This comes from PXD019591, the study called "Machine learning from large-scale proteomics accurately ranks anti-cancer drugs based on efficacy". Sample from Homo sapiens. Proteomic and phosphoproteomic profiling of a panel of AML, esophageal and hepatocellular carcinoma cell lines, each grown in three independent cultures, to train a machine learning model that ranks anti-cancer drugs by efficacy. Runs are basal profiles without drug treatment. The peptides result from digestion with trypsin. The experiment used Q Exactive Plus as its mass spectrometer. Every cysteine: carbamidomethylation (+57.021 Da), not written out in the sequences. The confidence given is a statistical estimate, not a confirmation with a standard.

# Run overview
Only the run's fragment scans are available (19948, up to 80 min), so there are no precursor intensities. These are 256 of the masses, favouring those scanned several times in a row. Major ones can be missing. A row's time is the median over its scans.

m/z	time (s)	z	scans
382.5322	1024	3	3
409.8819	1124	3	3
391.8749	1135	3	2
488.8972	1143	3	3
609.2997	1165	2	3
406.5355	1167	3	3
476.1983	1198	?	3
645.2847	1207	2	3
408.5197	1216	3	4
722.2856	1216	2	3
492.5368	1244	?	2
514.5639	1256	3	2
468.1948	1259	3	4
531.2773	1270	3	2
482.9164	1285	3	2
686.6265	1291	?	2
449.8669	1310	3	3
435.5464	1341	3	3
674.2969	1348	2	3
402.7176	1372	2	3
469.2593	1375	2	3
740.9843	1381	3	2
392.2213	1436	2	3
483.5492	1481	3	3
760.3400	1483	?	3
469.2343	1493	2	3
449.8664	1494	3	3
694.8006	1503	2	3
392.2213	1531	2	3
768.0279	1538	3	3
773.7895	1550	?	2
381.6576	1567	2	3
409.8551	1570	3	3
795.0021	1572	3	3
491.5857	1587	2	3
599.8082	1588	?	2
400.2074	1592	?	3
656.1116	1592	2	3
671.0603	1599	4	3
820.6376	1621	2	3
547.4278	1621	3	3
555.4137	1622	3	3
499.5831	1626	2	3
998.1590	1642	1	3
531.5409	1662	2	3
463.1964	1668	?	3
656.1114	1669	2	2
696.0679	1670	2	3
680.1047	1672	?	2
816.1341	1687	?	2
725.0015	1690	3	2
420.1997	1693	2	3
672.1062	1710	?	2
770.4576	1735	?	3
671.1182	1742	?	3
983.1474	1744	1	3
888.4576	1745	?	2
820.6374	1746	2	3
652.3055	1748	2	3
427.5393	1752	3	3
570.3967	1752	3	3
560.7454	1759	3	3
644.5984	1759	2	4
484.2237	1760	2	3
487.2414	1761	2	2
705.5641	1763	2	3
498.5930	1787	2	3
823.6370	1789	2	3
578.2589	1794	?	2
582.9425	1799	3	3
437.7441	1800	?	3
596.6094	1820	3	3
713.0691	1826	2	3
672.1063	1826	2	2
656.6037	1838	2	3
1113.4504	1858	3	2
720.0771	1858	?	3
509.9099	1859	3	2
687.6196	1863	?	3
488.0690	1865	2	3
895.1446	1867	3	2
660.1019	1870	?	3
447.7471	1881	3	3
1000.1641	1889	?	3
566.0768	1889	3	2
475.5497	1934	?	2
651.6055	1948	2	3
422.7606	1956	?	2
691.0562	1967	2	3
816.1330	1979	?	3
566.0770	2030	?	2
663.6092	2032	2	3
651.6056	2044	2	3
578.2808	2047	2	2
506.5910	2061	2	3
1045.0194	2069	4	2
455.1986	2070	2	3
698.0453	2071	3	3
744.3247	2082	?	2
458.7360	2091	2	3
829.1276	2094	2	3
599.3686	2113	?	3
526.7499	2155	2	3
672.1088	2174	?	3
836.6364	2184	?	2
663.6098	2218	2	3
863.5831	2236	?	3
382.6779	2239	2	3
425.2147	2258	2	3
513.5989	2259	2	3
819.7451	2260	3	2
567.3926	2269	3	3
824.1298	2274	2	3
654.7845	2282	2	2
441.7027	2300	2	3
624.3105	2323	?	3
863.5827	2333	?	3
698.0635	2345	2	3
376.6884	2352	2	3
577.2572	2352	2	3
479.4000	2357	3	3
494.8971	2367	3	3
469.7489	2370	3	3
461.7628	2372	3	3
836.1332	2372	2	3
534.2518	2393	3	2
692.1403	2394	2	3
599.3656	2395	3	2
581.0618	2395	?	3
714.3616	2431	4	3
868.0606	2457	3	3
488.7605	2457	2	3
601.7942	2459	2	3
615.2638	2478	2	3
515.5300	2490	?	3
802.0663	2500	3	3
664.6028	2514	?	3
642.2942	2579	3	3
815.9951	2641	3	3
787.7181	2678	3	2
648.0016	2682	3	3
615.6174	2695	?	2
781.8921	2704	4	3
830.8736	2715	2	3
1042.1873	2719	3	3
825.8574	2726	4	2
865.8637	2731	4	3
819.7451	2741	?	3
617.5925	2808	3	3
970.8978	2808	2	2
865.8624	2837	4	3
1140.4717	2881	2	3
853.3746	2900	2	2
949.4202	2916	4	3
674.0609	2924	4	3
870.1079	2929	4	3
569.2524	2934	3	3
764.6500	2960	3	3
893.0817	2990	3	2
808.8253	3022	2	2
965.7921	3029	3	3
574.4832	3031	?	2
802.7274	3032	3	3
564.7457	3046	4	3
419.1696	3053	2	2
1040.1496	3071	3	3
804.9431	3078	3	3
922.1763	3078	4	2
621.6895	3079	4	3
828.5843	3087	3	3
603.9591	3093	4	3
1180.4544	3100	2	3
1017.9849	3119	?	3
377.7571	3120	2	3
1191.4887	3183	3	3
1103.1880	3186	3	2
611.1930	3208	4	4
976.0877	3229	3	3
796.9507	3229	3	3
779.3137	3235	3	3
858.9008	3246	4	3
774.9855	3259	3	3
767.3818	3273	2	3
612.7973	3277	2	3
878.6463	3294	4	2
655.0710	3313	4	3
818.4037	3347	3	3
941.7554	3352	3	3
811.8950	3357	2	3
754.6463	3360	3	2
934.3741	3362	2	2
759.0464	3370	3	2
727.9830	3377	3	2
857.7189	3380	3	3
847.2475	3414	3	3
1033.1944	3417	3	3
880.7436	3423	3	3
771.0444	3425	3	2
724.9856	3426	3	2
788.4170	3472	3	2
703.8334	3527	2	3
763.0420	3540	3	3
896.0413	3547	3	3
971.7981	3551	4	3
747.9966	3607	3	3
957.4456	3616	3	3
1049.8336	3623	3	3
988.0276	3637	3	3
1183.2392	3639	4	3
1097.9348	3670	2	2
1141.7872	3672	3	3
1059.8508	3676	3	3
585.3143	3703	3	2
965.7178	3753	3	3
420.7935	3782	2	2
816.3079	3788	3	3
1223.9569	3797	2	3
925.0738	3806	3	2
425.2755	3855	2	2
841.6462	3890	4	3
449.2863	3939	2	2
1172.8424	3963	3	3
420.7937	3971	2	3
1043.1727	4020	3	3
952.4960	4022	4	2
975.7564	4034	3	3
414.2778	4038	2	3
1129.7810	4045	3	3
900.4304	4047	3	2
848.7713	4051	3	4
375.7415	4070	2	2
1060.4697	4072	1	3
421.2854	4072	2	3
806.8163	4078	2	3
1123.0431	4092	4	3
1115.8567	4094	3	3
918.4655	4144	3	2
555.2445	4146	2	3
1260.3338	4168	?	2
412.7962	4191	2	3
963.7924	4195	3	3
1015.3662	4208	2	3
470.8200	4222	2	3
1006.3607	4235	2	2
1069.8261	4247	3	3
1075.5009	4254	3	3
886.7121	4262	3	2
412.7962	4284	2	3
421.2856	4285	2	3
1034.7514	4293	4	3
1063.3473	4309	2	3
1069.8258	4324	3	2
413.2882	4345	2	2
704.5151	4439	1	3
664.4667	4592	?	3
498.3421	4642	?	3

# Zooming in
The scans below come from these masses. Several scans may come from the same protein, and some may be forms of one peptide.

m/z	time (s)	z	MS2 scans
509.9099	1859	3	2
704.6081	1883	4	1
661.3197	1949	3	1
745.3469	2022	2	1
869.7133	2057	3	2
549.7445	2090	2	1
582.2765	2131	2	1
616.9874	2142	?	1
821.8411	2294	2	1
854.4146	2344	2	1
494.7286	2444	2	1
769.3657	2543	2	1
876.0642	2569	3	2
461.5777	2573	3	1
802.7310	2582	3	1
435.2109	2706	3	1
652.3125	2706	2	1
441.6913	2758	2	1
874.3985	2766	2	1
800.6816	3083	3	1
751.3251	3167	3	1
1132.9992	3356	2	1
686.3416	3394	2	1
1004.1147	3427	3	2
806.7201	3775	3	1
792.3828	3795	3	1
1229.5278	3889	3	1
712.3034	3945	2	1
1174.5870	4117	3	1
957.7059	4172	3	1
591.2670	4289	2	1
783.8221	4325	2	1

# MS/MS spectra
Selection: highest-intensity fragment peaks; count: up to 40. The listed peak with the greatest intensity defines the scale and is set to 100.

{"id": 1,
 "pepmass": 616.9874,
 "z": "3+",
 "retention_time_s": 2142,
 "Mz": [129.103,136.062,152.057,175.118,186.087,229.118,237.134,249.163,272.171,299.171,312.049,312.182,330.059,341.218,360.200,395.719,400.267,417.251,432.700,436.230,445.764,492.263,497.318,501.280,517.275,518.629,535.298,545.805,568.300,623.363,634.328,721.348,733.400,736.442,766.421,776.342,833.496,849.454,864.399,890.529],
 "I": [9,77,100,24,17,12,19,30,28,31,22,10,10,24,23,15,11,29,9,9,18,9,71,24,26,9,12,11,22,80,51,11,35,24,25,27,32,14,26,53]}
Top hit: TPHVQAVQGPLGS(ph)PPKR, near certain
From: Plectin (PLEC, Q15149)
Labelled peaks: {"623.363": "y6-H3PO4", "497.318": "y4", "890.529": "y9-H3PO4", "634.328": "b6", "733.400": "b7", "833.496": "y8-H3PO4", "299.171": "internal VQA", "249.163": "y4(2+)", "417.251": "y8-H3PO4(2+)", "736.442": "y7-H3PO4", "175.118": "y1", "237.134": "internal HV", "445.764": "y9-H3PO4(2+)", "186.087": "internal QG", "400.267": "y3", "312.182": "y6-H3PO4(2+)", "436.230": "internal HVQA"}

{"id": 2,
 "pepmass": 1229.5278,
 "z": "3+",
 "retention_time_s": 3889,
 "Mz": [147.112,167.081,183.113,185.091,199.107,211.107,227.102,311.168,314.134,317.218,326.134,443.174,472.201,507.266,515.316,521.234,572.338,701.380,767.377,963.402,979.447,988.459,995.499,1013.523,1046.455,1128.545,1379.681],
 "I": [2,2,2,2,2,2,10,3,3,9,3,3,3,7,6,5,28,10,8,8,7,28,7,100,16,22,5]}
Top hit: EVDPS(ph)TGELQSLQMPESEGPS(ph)SLDPSQEGPTGLK, long shot or EVDPS(ph)TGELQSLQMPESEGPSS(ph)LDPSQEGPTGLK, long shot or EVDPS(ph)TGELQSLQMPES(ph)EGPSSLDPSQEGPTGLK, long shot or EVDPSTGELQS(ph)LQMPESEGPS(ph)SLDPSQEGPTGLK, long shot
The doubt is over which residue is modified.
From: Sequestosome-1 (SQSTM1, Q13501), if the peptide is right
Labelled peaks, taking the likeliest candidate: {"1013.523": "y10", "572.338": "y6", "1128.545": "y11", "1046.455": "y20(2+)", "701.380": "y7", "227.102": "internal PE", "317.218": "y3", "507.266": "y10(2+)", "515.316": "y5", "314.134": "internal PES", "443.174": "internal PESE", "326.134": "b3-H2O", "147.112": "y1", "211.107": "b2-H2O", "199.107": "internal PT", "167.081": "internal PS-H2O", "185.091": "internal PS"}

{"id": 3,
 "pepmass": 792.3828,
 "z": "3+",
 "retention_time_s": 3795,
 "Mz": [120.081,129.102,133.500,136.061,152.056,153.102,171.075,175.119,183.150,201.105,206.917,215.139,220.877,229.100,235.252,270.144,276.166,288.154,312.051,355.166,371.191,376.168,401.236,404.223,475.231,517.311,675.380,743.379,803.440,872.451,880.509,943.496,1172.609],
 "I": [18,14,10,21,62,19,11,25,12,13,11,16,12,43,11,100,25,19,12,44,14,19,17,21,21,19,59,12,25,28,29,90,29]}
Top hit: STVLTPMFVETQAS(ph)QGTLQTR, near certain
From: DNA-dependent protein kinase catalytic subunit (PRKDC, P78527)
Labelled peaks: {"270.144": "b3-H2O", "943.496": "y9-H3PO4", "675.380": "y6", "229.100": "internal PM", "1172.609": "y11-H3PO4", "872.451": "y8-H3PO4", "276.166": "y2", "803.440": "y7", "175.119": "y1", "404.223": "y3", "376.168": "internal PMF", "517.311": "y4", "288.154": "b3", "120.081": "immonium F", "401.236": "b4", "215.139": "internal LT", "201.105": "internal PM-CO", "171.075": "b2-H2O"}

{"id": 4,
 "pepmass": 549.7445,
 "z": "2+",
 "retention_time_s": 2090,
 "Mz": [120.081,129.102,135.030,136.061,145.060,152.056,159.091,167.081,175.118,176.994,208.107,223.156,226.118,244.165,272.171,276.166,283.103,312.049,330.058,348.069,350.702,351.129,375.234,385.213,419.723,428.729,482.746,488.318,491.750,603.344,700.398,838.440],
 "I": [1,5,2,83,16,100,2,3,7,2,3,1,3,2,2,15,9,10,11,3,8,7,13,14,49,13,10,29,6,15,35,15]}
Top hit: SGSS(ph)PDLVTR, near certain
From: Tyrosine-protein phosphatase non-receptor type 14 (PTPN14, Q15678)
Labelled peaks: {"700.398": "y6", "488.318": "y4", "145.060": "b2", "276.166": "y2", "603.344": "y5", "385.213": "y7-H3PO4(2+)", "428.729": "y8-H3PO4(2+)", "375.234": "y3", "350.702": "y6(2+)", "175.118": "y1"}

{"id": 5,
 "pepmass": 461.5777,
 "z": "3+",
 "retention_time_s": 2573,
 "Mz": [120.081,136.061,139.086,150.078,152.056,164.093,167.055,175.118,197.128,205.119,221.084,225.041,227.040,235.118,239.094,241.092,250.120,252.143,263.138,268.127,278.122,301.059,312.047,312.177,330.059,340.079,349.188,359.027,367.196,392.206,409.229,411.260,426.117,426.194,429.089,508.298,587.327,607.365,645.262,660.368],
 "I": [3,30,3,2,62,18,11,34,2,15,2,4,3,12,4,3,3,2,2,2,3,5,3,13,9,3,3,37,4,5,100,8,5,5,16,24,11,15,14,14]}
Top hit: VPST(ph)PTLVVPHR, toss-up or VPS(ph)TPTLVVPHR, toss-up
The doubt is over which residue is modified.
From: Nucleoprotein TPR (TPR, P12270)
Labelled peaks, taking the likeliest candidate: {"409.229": "y3", "175.118": "y1", "508.298": "y4", "205.119": "y3(2+)", "607.365": "y5", "645.262": "b6-H2O", "312.177": "y2", "235.118": "internal PH", "411.260": "internal PTLV", "392.206": "y3-NH3", "367.196": "b4-H3PO4", "197.128": "b2"}

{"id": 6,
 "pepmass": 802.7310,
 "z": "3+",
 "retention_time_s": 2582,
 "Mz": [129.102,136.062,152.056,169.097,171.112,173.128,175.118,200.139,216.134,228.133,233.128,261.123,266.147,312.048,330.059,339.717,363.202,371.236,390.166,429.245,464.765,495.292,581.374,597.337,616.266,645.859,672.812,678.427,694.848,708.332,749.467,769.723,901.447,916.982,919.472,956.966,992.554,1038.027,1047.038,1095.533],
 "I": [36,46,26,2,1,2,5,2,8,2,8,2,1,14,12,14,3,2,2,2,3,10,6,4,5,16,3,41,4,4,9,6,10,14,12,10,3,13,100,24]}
Top hit: SKPYEGSQRNST(ph)ELAPPLPVR, toss-up or SKPYEGSQRNS(ph)TELAPPLPVR, long shot or SKPYEGS(ph)QRNSTELAPPLPVR, long shot
The doubt is over which residue is modified.
From: Dedicator of cytokinesis protein 5 (DOCK5, Q9H7D0)
Labelled peaks, taking the likeliest candidate: {"1047.038": "y19-H3PO4(2+)", "678.427": "y6", "339.717": "y6(2+)", "916.982": "y17-H3PO4(2+)", "901.447": "y16(2+)", "956.966": "y17-H2O(2+)", "749.467": "y7", "216.134": "b2", "233.128": "internal PY-CO", "581.374": "y5", "175.118": "y1", "261.123": "internal PY", "371.236": "y3", "390.166": "internal PYE", "169.097": "internal AP", "266.147": "internal APP"}

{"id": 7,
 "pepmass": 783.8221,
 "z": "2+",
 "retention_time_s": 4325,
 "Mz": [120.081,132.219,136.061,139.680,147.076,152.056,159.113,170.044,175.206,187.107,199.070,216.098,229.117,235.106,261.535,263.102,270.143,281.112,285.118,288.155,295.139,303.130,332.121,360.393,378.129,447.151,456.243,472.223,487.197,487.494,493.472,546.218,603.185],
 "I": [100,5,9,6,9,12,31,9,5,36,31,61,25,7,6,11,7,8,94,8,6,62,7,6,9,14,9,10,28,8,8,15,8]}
Top hit: IDFDSVSSIMASS(ph)Q, likely or IDFDSVSSIMAS(ph)SQ, long shot
The doubt is over which residue is modified.
From: Eukaryotic translation initiation factor 3 subunit K (EIF3K, Q9UBQ5)
Labelled peaks, taking the likeliest candidate: {"120.081": "immonium F", "303.130": "y3-H3PO4", "216.098": "y2-H3PO4", "229.117": "b2", "147.076": "y1", "378.129": "internal DFD", "288.155": "internal SSI", "603.185": "y5", "270.143": "internal SSI-H2O"}

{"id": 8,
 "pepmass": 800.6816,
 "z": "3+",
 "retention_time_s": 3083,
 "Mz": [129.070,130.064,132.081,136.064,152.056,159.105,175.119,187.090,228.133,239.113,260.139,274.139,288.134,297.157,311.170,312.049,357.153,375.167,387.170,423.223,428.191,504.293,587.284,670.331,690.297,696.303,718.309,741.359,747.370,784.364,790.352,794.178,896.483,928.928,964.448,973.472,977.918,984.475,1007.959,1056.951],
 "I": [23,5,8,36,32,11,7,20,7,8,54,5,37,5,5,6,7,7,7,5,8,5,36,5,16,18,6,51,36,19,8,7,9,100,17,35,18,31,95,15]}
Top hit: TWSAPYDGERPS(ph)PEPSPFGSR, very likely
From: FHF complex subunit HOOK-interacting protein 1B (FHIP1B, Q8N612)
Labelled peaks: {"928.928": "y17-H3PO4(2+)", "1007.959": "y19-H3PO4(2+)", "260.139": "a2", "741.359": "y14-H3PO4(2+)", "288.134": "b2", "747.370": "y7", "973.472": "y9", "977.918": "y17(2+)", "964.448": "y18-H3PO4(2+)", "1056.951": "y19(2+)", "790.352": "y14(2+)", "428.191": "b4-H2O", "375.167": "b3", "175.119": "y1", "357.153": "b3-H2O", "718.309": "internal PYDGER"}

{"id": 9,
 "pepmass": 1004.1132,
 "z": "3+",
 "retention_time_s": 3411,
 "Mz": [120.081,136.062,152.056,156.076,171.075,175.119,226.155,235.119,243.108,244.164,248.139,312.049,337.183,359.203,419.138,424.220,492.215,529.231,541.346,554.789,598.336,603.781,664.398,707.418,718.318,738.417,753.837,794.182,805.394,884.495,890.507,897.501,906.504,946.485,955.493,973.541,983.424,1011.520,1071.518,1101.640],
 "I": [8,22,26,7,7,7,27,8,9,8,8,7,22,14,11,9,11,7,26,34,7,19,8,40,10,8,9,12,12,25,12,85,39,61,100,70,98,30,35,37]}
Top hit: unassigned

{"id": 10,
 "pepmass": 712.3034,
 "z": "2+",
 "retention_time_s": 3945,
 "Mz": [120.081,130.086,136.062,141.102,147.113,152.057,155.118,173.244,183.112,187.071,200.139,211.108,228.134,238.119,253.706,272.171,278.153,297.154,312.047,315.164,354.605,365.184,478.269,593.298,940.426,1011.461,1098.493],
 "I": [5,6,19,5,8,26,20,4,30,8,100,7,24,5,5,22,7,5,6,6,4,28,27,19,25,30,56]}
Top hit: NLSAS(ph)MFDLSMK, near certain
From: Rab11 family-interacting protein 5 (RAB11FIP5, Q9BXF6)
Labelled peaks: {"200.139": "a2", "1098.493": "y10-H3PO4", "1011.461": "y9-H3PO4", "365.184": "y3", "478.269": "y4", "940.426": "y8-H3PO4", "228.134": "b2", "593.298": "y5", "147.113": "y1", "278.153": "y2", "211.108": "b2-NH3", "130.086": "y1-NH3", "315.164": "b3", "297.154": "b3-H2O", "120.081": "immonium F"}

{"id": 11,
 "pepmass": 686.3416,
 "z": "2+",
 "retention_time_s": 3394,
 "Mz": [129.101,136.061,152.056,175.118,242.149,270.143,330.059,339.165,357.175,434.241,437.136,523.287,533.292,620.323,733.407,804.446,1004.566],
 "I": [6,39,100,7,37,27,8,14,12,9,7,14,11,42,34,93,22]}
Top hit: SS(ph)LSIALSSGLEK, toss-up or S(ph)SLSIALSSGLEK, toss-up
The doubt is over which residue is modified.
From: Rab11 family-interacting protein 5 (RAB11FIP5, Q9BXF6)
Labelled peaks, taking the likeliest candidate: {"804.446": "y8", "620.323": "y6", "733.407": "y7", "270.143": "b3-H3PO4", "1004.566": "y10", "357.175": "b4-H3PO4", "533.292": "y5", "129.101": "y1-H2O"}

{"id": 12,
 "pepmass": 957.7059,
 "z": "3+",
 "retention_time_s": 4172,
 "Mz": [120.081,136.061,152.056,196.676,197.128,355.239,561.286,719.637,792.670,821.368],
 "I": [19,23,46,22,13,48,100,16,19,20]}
Top hit: (ac)-MMNNS(ph)GYSDAGLGLGDETDEMPSTEK, long shot or (ac)-MMNNSGY(ph)SDAGLGLGDETDEMPSTEK, long shot or (ac)-MMNNSGYS(ph)DAGLGLGDETDEMPSTEK, long shot or (ac)-MMNNSGYSDAGLGLGDET(ph)DEMPSTEK, long shot
The doubt is over which residue is modified.
From: Filamin-C (FLNC, Q14315), if the peptide is right
Labelled peaks, taking the likeliest candidate: {"561.286": "y5", "821.368": "y7"}

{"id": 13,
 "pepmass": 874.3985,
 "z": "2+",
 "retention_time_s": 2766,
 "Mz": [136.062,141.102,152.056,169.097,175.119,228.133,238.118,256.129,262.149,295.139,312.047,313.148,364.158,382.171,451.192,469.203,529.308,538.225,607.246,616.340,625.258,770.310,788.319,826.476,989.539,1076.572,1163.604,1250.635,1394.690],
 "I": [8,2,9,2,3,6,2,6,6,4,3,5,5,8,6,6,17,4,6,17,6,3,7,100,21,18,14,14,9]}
Top hit: SS(ph)VGSSSSYPISPAVSR, toss-up or S(ph)SVGSSSSYPISPAVSR, toss-up
The doubt is over which residue is modified.
From: Plectin (PLEC, Q15149)
Labelled peaks, taking the likeliest candidate: {"826.476": "y8", "989.539": "y9", "1076.572": "y10", "616.340": "y6", "529.308": "y5", "1250.635": "y12", "1163.604": "y11", "1394.690": "y14", "262.149": "y2", "256.129": "b3-H3PO4", "313.148": "b4-H3PO4", "175.119": "y1", "169.097": "internal PA", "141.102": "internal PA-CO"}

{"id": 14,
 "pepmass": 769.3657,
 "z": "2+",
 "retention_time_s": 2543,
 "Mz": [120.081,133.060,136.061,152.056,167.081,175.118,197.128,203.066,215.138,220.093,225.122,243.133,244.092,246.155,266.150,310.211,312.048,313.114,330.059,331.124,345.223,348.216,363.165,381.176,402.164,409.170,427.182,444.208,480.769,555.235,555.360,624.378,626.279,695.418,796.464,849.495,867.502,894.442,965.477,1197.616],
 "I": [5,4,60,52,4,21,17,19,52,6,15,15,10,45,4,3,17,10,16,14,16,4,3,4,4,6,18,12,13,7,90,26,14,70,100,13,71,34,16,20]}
Top hit: ELSDQATAS(ph)PIVAR, near certain
From: WD repeat-containing protein 44 (WDR44, Q5JSH3)
Labelled peaks: {"796.464": "y8-H3PO4", "555.360": "y5", "867.502": "y9-H3PO4", "695.418": "y7-H3PO4", "215.138": "a2", "246.155": "y2", "894.442": "y8", "624.378": "y6-H3PO4", "175.118": "y1", "1197.616": "y12-H3PO4", "203.066": "internal SD", "427.182": "b4-H2O", "345.223": "y3", "965.477": "y9", "225.122": "b2-H2O", "243.133": "b2", "331.124": "internal SDQ", "626.279": "b6-H2O", "444.208": "internal LSDQ", "313.114": "internal SDQ-H2O", "244.092": "internal DQ", "555.235": "b5-H2O", "348.216": "y7-H3PO4(2+)", "310.211": "internal PIV"}

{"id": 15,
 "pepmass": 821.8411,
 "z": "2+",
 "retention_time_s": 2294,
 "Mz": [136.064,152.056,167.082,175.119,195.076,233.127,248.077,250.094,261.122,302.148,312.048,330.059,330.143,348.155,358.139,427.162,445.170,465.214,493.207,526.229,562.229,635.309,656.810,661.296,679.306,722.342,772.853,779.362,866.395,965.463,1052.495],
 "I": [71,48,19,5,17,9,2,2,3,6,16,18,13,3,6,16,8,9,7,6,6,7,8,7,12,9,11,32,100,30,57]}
Top hit: YS(ph)PYSVSGSGSTAGSR, near certain
From: Plectin (PLEC, Q15149)
Labelled peaks: {"866.395": "y10", "1052.495": "y12", "779.362": "y9", "965.463": "y11", "330.143": "b3-H3PO4", "679.306": "b6-H3PO4", "772.853": "prec-H3PO4(2+)", "233.127": "internal PY-CO", "722.342": "y8", "656.810": "y14(2+)", "635.309": "y7", "493.207": "b4-H3PO4", "302.148": "y3-NH3", "175.119": "y1", "261.122": "internal PY", "348.155": "internal PYS"}

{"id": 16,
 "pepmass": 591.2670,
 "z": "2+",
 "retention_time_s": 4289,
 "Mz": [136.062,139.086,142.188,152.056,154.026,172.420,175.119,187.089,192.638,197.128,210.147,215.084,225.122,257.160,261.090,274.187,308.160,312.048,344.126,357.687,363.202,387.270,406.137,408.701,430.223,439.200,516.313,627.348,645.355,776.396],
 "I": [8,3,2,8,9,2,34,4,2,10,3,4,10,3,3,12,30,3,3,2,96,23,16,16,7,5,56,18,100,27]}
Top hit: (pyro)-QIT(ph)MEELVR, near certain
From: Plectin (PLEC, Q15149)
Labelled peaks: {"645.355": "y5", "516.313": "y4", "175.119": "y1", "308.160": "b3-H3PO4", "776.396": "y6", "387.270": "y3", "627.348": "y5-H2O", "406.137": "b3", "274.187": "y2", "197.128": "a2", "225.122": "b2", "430.223": "y7-H3PO4(2+)", "439.200": "b4-H3PO4", "261.090": "internal ME", "257.160": "y2-NH3"}

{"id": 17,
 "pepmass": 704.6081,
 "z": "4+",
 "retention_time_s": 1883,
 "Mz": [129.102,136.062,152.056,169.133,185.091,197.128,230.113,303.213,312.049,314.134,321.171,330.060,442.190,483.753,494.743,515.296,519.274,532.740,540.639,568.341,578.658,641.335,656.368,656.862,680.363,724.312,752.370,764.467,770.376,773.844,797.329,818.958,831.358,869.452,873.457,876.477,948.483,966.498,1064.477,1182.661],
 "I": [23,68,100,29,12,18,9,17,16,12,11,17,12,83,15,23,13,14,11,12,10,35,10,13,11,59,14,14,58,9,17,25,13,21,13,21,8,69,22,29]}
Top hit: DPTQKPSPHPVKPLSAAPVEGS(ph)PDRK, very likely
From: Rab11 family-interacting protein 5 (RAB11FIP5, Q9BXF6)
Labelled peaks: {"483.753": "y9-H3PO4(2+)", "966.498": "y9-H3PO4", "770.376": "y7-H3PO4", "641.335": "y6-H3PO4", "169.133": "internal PV-CO", "129.102": "y1-H2O", "515.296": "y4", "1064.477": "y9", "876.477": "b17(2+)", "869.452": "y8-H3PO4", "197.128": "internal PV", "303.213": "y2", "494.743": "b9(2+)", "752.370": "y14(2+)", "532.740": "y9(2+)", "656.862": "b12(2+)", "519.274": "y10-H3PO4(2+)", "185.091": "a2", "442.190": "b4", "314.134": "b3", "321.171": "y6-H3PO4(2+)", "230.113": "internal TQ"}

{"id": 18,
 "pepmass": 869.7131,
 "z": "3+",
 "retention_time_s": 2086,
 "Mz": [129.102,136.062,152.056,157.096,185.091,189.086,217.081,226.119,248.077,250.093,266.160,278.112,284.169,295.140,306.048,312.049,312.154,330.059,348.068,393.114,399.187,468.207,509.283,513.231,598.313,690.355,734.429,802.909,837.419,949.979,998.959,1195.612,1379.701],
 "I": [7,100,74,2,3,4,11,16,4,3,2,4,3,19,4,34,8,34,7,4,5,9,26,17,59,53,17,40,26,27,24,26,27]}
Top hit: DTLS(ph)NPQS(ph)PQPSPYNSPKPQHK, very likely
From: Isoform 5 of E3 ubiquitin-protein ligase NEDD4-like (NEDD4L, Q96PU5-5) (or a close relative)
Labelled peaks: {"598.313": "y10(2+)", "690.355": "y12(2+)", "802.909": "y14(2+)", "1379.701": "y12", "949.979": "y17-H3PO4(2+)", "837.419": "y15-H3PO4(2+)", "1195.612": "y10", "509.283": "y4", "998.959": "y17(2+)", "513.231": "b5-H3PO4", "734.429": "y6", "226.119": "internal PQ", "217.081": "b2", "312.154": "b3-H2O", "129.102": "y1-H2O", "399.187": "b4-H3PO4", "189.086": "a2", "278.112": "internal YN", "393.114": "internal PQS(ph)", "185.091": "internal PS", "284.169": "y2", "266.160": "y2-H2O", "157.096": "internal PS-CO"}

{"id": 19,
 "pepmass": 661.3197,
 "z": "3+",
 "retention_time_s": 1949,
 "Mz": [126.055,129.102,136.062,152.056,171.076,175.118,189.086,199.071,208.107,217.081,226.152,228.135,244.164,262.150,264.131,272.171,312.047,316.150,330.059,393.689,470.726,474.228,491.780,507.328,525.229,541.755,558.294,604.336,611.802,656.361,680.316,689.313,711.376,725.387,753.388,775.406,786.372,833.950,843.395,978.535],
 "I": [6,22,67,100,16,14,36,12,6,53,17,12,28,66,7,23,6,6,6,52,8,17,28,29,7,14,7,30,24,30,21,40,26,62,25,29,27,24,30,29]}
Top hit: KPAPLPPSSS(ph)PGPPSQDSR, toss-up or KPAPLPPSS(ph)SPGPPSQDSR, long shot or KPAPLPPS(ph)SSPGPPSQDSR, long shot
The doubt is over which residue is modified.
From: MICAL-like protein 1 (MICALL1, Q8N3F8)
Labelled peaks, taking the likeliest candidate: {"262.150": "y2", "393.689": "y7(2+)", "689.313": "y6", "843.395": "y8", "507.328": "b5", "786.372": "y7", "226.152": "b2", "175.118": "y1", "470.726": "y9(2+)", "525.229": "internal PPSQD"}

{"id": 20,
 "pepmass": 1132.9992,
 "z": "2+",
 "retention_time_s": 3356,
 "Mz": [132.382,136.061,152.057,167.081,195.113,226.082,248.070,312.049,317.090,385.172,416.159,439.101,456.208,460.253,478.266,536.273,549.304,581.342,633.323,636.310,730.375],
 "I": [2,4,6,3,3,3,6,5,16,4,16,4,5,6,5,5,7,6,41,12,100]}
Top hit: SCS(ph)VTDAVAEQGHLPPPSVAY, likely or S(ph)CSVTDAVAEQGHLPPPSVAY, long shot
The doubt is over which residue is modified.
From: Isoform 5 of E3 ubiquitin-protein ligase NEDD4-like (NEDD4L, Q96PU5-5) (or a close relative)
Labelled peaks, taking the likeliest candidate: {"730.375": "y7", "633.323": "y6", "317.090": "b3-H3PO4", "416.159": "b4-H3PO4", "549.304": "internal PPPSVA", "248.070": "b2", "536.273": "y5", "478.266": "internal PPPSV", "195.113": "internal PP"}

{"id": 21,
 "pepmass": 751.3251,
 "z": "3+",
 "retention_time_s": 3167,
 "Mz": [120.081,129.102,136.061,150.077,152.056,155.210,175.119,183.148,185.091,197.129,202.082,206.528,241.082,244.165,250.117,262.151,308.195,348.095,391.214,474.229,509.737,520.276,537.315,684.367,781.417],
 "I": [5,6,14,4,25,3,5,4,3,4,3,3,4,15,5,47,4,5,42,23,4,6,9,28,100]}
Top hit: SPT(ph)PPSSAGLGSNS(ph)APPIPDSR, long shot or S(ph)PT(ph)PPSSAGLGSNSAPPIPDSR, long shot or SPT(ph)PPSSAGLGS(ph)NSAPPIPDSR, long shot or S(ph)PTPPSSAGLGSNS(ph)APPIPDSR, long shot
The doubt is over which residue is modified.
From: Calcium homeostasis endoplasmic reticulum protein (CHERP, Q8IWX8), if the peptide is right
Labelled peaks, taking the likeliest candidate: {"781.417": "y7", "262.151": "y2", "391.214": "y7(2+)", "684.367": "y6", "474.229": "y4", "520.276": "internal PPIPD", "175.119": "y1", "348.095": "b3-H2O", "308.195": "internal PPI", "185.091": "b2", "202.082": "internal SN"}

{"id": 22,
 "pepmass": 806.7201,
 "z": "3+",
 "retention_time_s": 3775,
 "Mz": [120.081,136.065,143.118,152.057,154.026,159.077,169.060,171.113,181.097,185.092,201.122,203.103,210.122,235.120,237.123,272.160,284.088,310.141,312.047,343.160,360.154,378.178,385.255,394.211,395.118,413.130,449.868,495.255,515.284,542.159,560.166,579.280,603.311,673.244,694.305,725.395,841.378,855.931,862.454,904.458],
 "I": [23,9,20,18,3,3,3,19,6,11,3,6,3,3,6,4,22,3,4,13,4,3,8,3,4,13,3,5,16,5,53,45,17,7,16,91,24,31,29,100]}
Top hit: AVTTGT(ph)PPDFFSAALHPGGEPLR, toss-up or AVTT(ph)GTPPDFFSAALHPGGEPLR, long shot
The doubt is over which residue is modified.
From: Insulin receptor substrate 2 (IRS2, Q9Y4H2)
Labelled peaks, taking the likeliest candidate: {"904.458": "y17(2+)", "725.395": "y7", "855.931": "y16(2+)", "862.454": "y8", "120.081": "immonium F", "143.118": "a2", "171.113": "b2", "185.092": "internal TT-H2O", "385.255": "y3", "203.103": "internal TT", "272.160": "b3", "360.154": "internal PDF", "310.141": "internal PPD", "235.120": "internal HP", "159.077": "internal TG", "201.122": "internal VT"}

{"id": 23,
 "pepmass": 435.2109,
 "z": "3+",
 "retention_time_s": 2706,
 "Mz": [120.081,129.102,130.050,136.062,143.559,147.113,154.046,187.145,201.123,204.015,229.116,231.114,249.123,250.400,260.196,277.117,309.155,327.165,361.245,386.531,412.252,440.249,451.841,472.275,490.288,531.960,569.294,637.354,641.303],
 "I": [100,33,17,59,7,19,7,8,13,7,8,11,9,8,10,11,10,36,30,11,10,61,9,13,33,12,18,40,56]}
Top hit: KS(ph)ELEFETLK, near certain
From: WD repeat-containing protein 44 (WDR44, Q5JSH3)
Labelled peaks: {"120.081": "immonium F", "440.249": "y7(2+)", "637.354": "y5", "327.165": "b3-H3PO4", "490.288": "y4", "129.102": "y1-H2O", "361.245": "y3", "147.113": "y1", "569.294": "b5-H3PO4", "472.275": "y4-H2O", "277.117": "internal EF", "260.196": "y2", "249.123": "internal EF-CO"}

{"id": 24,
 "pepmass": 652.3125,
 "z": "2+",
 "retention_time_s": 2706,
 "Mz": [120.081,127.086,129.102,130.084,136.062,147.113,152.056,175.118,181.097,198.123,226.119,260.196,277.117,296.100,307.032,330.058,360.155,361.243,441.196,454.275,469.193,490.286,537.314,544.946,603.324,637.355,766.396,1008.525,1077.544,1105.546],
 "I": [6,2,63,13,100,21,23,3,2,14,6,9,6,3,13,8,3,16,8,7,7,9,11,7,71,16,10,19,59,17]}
The same neutral mass as scan 23, in a different charge state and at about the same time. The peaks in common include scan 23's y1, y2, y3, y4 and y5.
Top hit: KS(ph)ELEFETLK, near certain
From: WD repeat-containing protein 44 (WDR44, Q5JSH3)
Labelled peaks: {"603.324": "prec-H3PO4(2+)", "129.102": "y1-H2O", "1077.544": "y9-H3PO4", "147.113": "y1", "1008.525": "y8", "637.355": "y5", "361.243": "y3", "198.123": "b2-H3PO4", "130.084": "y1-NH3", "766.396": "y6", "260.196": "y2", "490.286": "y4", "120.081": "immonium F", "277.117": "internal EF", "296.100": "b2"}

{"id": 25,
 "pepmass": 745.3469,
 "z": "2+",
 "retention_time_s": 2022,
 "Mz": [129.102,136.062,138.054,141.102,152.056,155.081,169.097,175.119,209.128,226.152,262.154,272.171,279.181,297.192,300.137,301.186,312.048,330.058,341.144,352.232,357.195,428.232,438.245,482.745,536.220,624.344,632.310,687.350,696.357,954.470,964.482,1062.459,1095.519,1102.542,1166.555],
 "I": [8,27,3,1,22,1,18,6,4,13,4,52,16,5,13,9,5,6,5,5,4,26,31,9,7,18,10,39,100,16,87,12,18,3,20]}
Top hit: KPAMPQDSVPS(ph)PR, near certain
From: ATP-citrate synthase (ACLY, P53396)
Labelled peaks: {"696.357": "prec-H3PO4(2+)", "964.482": "y9-H3PO4", "272.171": "y2", "438.245": "y4-H3PO4", "428.232": "b4", "1166.555": "y11-H3PO4", "624.344": "y6-H3PO4", "1095.519": "y10-H3PO4", "169.097": "internal PA", "279.181": "b3-H2O", "954.470": "b9", "226.152": "b2", "300.137": "internal PAM", "1062.459": "y9", "632.310": "y12-H3PO4(2+)", "482.745": "y9-H3PO4(2+)", "536.220": "y4", "175.119": "y1", "341.144": "internal PQD", "297.192": "b3", "209.128": "b2-NH3", "141.102": "internal PA-CO"}

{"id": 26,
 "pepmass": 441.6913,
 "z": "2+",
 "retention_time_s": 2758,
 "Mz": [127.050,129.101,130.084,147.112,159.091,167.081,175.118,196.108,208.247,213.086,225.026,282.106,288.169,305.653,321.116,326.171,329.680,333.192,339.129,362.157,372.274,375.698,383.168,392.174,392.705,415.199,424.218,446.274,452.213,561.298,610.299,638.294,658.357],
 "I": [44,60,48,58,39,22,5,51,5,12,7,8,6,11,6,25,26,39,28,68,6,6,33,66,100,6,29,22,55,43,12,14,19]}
Top hit: GS(ph)PDLWK, near certain
From: Chromosome alignment-maintaining phosphoprotein 1 (CHAMP1, Q96JM3) (or a close relative)
Labelled peaks: {"392.705": "prec-H3PO4(2+)", "129.101": "y1-H2O", "147.112": "y1", "452.213": "b5-H3PO4", "127.050": "b2-H3PO4", "561.298": "y4", "333.192": "y2", "159.091": "immonium W", "339.129": "b4-H3PO4", "329.680": "y5(2+)", "326.171": "internal PDL", "446.274": "y3", "658.357": "y5", "638.294": "b6-H3PO4", "213.086": "internal PD", "225.026": "b2", "415.199": "internal DLW"}

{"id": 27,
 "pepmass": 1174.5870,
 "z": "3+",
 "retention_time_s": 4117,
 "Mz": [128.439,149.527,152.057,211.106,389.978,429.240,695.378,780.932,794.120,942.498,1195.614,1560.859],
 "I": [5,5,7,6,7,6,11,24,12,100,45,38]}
Top hit: GGTLGGGTLGPPS(ph)PPGAPSPPEPGGEIELVFRPHPL, toss-up or GGTLGGGTLGPPSPPGAPS(ph)PPEPGGEIELVFRPHPL, long shot or GGTLGGGT(ph)LGPPSPPGAPSPPEPGGEIELVFRPHPL, long shot or GGT(ph)LGGGTLGPPSPPGAPSPPEPGGEIELVFRPHPL, long shot
The doubt is over which residue is modified.
From: E3 ubiquitin-protein ligase RING1 (RING1, Q06587), if the peptide is right
Labelled peaks, taking the likeliest candidate: {"942.498": "y17(2+)", "1195.614": "y23(2+)", "1560.859": "y14", "780.932": "y14(2+)", "695.378": "y12-NH3(2+)"}

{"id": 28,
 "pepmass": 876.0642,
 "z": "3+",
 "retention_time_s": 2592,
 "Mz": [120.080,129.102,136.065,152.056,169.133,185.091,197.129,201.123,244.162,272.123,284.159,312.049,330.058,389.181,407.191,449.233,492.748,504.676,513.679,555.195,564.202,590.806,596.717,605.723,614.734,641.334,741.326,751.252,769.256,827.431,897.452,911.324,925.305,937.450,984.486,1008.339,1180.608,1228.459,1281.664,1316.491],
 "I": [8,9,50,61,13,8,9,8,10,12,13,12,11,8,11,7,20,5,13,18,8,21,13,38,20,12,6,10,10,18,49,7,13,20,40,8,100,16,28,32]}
Top hit: HS(ph)SETFSSTTTVTPVSPSFAHNPK, toss-up or HSS(ph)ETFSSTTTVTPVSPSFAHNPK, long shot or HSSET(ph)FSSTTTVTPVSPSFAHNPK, long shot
The doubt is over which residue is modified.
From: Insulin receptor substrate 2 (IRS2, Q9Y4H2)
Labelled peaks, taking the likeliest candidate: {"1180.608": "y11", "897.452": "y8", "984.486": "y9", "1281.664": "y12", "590.806": "y11(2+)", "492.748": "y9(2+)", "614.734": "b11-H2O(2+)", "1228.459": "b11-H2O", "284.159": "internal PVS", "169.133": "internal PV-CO", "513.679": "b9-H2O(2+)", "925.305": "b8-H2O", "641.334": "y12(2+)", "272.123": "internal SPS", "751.252": "b6-H2O", "769.256": "b6", "244.162": "y2", "129.102": "y1-H2O", "197.129": "internal PV", "120.080": "immonium F", "201.123": "internal TV", "185.091": "internal SP", "564.202": "b10-H2O(2+)", "449.233": "y8(2+)"}

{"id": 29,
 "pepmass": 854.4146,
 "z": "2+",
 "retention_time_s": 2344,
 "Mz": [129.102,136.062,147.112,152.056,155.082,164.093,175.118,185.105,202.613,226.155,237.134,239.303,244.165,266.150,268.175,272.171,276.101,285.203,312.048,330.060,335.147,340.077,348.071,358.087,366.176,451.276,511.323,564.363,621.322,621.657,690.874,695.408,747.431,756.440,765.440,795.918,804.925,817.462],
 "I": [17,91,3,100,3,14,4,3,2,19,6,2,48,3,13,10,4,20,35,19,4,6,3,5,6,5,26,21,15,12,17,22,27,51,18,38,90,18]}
Top hit: KRPS(ph)LPSS(ph)PSPGLPK, likely or KRPS(ph)LPS(ph)SPSPGLPK, long shot or KRPSLPS(ph)S(ph)PSPGLPK, long shot
The doubt is over which residue is modified.
From: Transforming growth factor beta-1-induced transcript 1 protein (TGFB1I1, O43294)
Labelled peaks, taking the likeliest candidate: {"244.165": "y2", "511.323": "y5", "695.408": "y7", "564.363": "b5-H3PO4", "285.203": "b2", "226.155": "y2-H2O", "129.102": "y1-H2O", "268.175": "b2-NH3", "451.276": "b4-H3PO4", "147.112": "y1"}

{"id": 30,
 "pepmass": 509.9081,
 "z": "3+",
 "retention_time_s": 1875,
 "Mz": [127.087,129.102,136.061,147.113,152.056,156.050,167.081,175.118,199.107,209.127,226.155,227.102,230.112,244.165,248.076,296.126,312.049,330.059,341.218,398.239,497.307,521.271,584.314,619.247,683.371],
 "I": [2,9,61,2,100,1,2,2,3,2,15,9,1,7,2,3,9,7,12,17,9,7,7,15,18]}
Top hit: KPS(ph)PEPEGEVGPPK, near certain
From: Interferon regulatory factor 2-binding protein 2 (IRF2BP2, Q7Z5L9)
Labelled peaks: {"683.371": "y7", "398.239": "y4", "226.155": "b2", "619.247": "b5", "341.218": "y3", "129.102": "y1-H2O", "497.307": "y5", "521.271": "b5-H3PO4", "244.165": "y2", "209.127": "b2-NH3", "147.113": "y1"}

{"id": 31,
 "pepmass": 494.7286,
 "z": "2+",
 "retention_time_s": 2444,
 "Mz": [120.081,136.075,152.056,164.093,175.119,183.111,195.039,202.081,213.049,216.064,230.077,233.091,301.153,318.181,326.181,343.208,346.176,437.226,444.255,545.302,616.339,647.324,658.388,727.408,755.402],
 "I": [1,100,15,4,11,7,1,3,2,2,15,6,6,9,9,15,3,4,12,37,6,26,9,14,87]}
Top hit: YS(ph)LTTPAR, near certain
From: Insulin receptor substrate 2 (IRS2, Q9Y4H2)
Labelled peaks: {"136.075": "immonium Y", "545.302": "y5", "343.208": "y3", "727.408": "y7-H3PO4", "444.255": "y4", "175.119": "y1", "658.388": "y6", "326.181": "y3-NH3", "233.091": "b2-H3PO4", "346.176": "b3-H3PO4"}

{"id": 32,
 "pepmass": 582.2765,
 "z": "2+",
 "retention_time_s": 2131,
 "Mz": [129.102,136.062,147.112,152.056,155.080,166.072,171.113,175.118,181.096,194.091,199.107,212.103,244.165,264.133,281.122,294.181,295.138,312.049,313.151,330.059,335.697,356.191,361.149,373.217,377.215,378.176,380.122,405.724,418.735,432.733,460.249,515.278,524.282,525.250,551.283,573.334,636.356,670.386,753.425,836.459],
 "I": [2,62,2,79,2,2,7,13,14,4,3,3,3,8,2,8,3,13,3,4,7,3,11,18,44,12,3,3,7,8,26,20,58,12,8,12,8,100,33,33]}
Top hit: GGPTT(ph)PLSPTR, near certain
From: Lamin-B1 (LMNB1, P20700)
Labelled peaks: {"670.386": "y6", "377.215": "y7-H3PO4(2+)", "753.425": "y7-H3PO4", "460.249": "y4", "373.217": "y3", "181.096": "internal PT-H2O", "175.118": "y1", "525.250": "y9(2+)", "573.334": "y5", "171.113": "internal PT-CO", "335.697": "y6(2+)", "194.091": "b3-H2O", "380.122": "internal PTT(ph)", "199.107": "internal PT", "212.103": "b3", "313.151": "b4", "295.138": "b4-H2O", "356.191": "y3-NH3", "155.080": "internal GP"}

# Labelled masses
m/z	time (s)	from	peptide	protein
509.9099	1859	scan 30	KPS(ph)PEPEGEVGPPK	IRF2BP2
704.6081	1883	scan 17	DPTQKPSPHPVKPLSAAPVEGS(ph)PDRK	RAB11FIP5
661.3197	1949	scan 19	KPAPLPPSSS(ph)PGPPSQDSR (site uncertain)	MICALL1
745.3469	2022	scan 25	KPAMPQDSVPS(ph)PR	ACLY
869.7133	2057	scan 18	DTLS(ph)NPQS(ph)PQPSPYNSPKPQHK	NEDD4L (or a close relative)
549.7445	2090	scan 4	SGSS(ph)PDLVTR	PTPN14
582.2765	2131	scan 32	GGPTT(ph)PLSPTR	LMNB1
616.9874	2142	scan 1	TPHVQAVQGPLGS(ph)PPKR	PLEC
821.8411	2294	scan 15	YS(ph)PYSVSGSGSTAGSR	PLEC
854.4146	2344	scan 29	KRPS(ph)LPSS(ph)PSPGLPK (site uncertain)	TGFB1I1
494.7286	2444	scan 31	YS(ph)LTTPAR	IRS2
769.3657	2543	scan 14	ELSDQATAS(ph)PIVAR	WDR44
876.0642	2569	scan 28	HS(ph)SETFSSTTTVTPVSPSFAHNPK (site uncertain)	IRS2
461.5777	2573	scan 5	VPST(ph)PTLVVPHR (site uncertain)	TPR
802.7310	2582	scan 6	SKPYEGSQRNST(ph)ELAPPLPVR (site uncertain)	DOCK5
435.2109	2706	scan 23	KS(ph)ELEFETLK	WDR44
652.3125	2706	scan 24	KS(ph)ELEFETLK	WDR44
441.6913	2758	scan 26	GS(ph)PDLWK	CHAMP1 (or a close relative)
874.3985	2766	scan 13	SS(ph)VGSSSSYPISPAVSR (site uncertain)	PLEC
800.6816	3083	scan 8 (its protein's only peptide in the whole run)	TWSAPYDGERPS(ph)PEPSPFGSR	FHIP1B (rests on one peptide)
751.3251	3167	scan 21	SPT(ph)PPSSAGLGSNS(ph)APPIPDSR (only a guess)	CHERP, if the peptide is right
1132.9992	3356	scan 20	SCS(ph)VTDAVAEQGHLPPPSVAY (site uncertain)	NEDD4L (or a close relative)
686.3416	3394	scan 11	SS(ph)LSIALSSGLEK (site uncertain)	RAB11FIP5
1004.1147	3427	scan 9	unknown	-
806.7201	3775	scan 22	AVTTGT(ph)PPDFFSAALHPGGEPLR (site uncertain)	IRS2
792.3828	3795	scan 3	STVLTPMFVETQAS(ph)QGTLQTR	PRKDC
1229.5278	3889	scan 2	EVDPS(ph)TGELQSLQMPESEGPS(ph)SLDPSQEGPTGLK (only a guess)	SQSTM1, if the peptide is right
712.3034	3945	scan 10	NLSAS(ph)MFDLSMK	RAB11FIP5
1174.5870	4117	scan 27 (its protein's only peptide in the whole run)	GGTLGGGTLGPPS(ph)PPGAPSPPEPGGEIELVFRPHPL (only a guess)	RING1, if the peptide is right (rests on one peptide)
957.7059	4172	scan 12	(ac)-MMNNS(ph)GYSDAGLGLGDETDEMPSTEK (only a guess)	FLNC, if the peptide is right
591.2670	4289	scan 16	(pyro)-QIT(ph)MEELVR	PLEC
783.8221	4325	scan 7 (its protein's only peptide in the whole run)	IDFDSVSSIMASS(ph)Q (site uncertain)	EIF3K (rests on one peptide)

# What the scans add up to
- Scans 1, 13, 15 and 16: 4 peptides of Plectin (PLEC, Q15149). These scans cover residues 113-129, 4028-4036, 4385-4401 and 4612-4627 of its 4684 residues.
- Scans 10, 11 and 17: 3 peptides of Rab11 family-interacting protein 5 (RAB11FIP5, Q9BXF6). These scans cover residues 172-183, 517-542 and 546-558 of its 653 residues.
- Scans 14, 23 and 24: 2 peptides of WD repeat-containing protein 44 (WDR44, Q5JSH3). These scans cover residues 88-101 and 261-270 of its 913 residues.
- Scans 18 and 20: 2 peptides of Isoform 5 of E3 ubiquitin-protein ligase NEDD4-like (NEDD4L, Q96PU5-5). These scans cover residues 340-360 and 452-473 of its 955 residues. Each could also come from a close relative.
- Scans 22, 28 and 31: 3 peptides of Insulin receptor substrate 2 (IRS2, Q9Y4H2). These scans cover residues 576-583, 774-796 and 1147-1170 of its 1338 residues.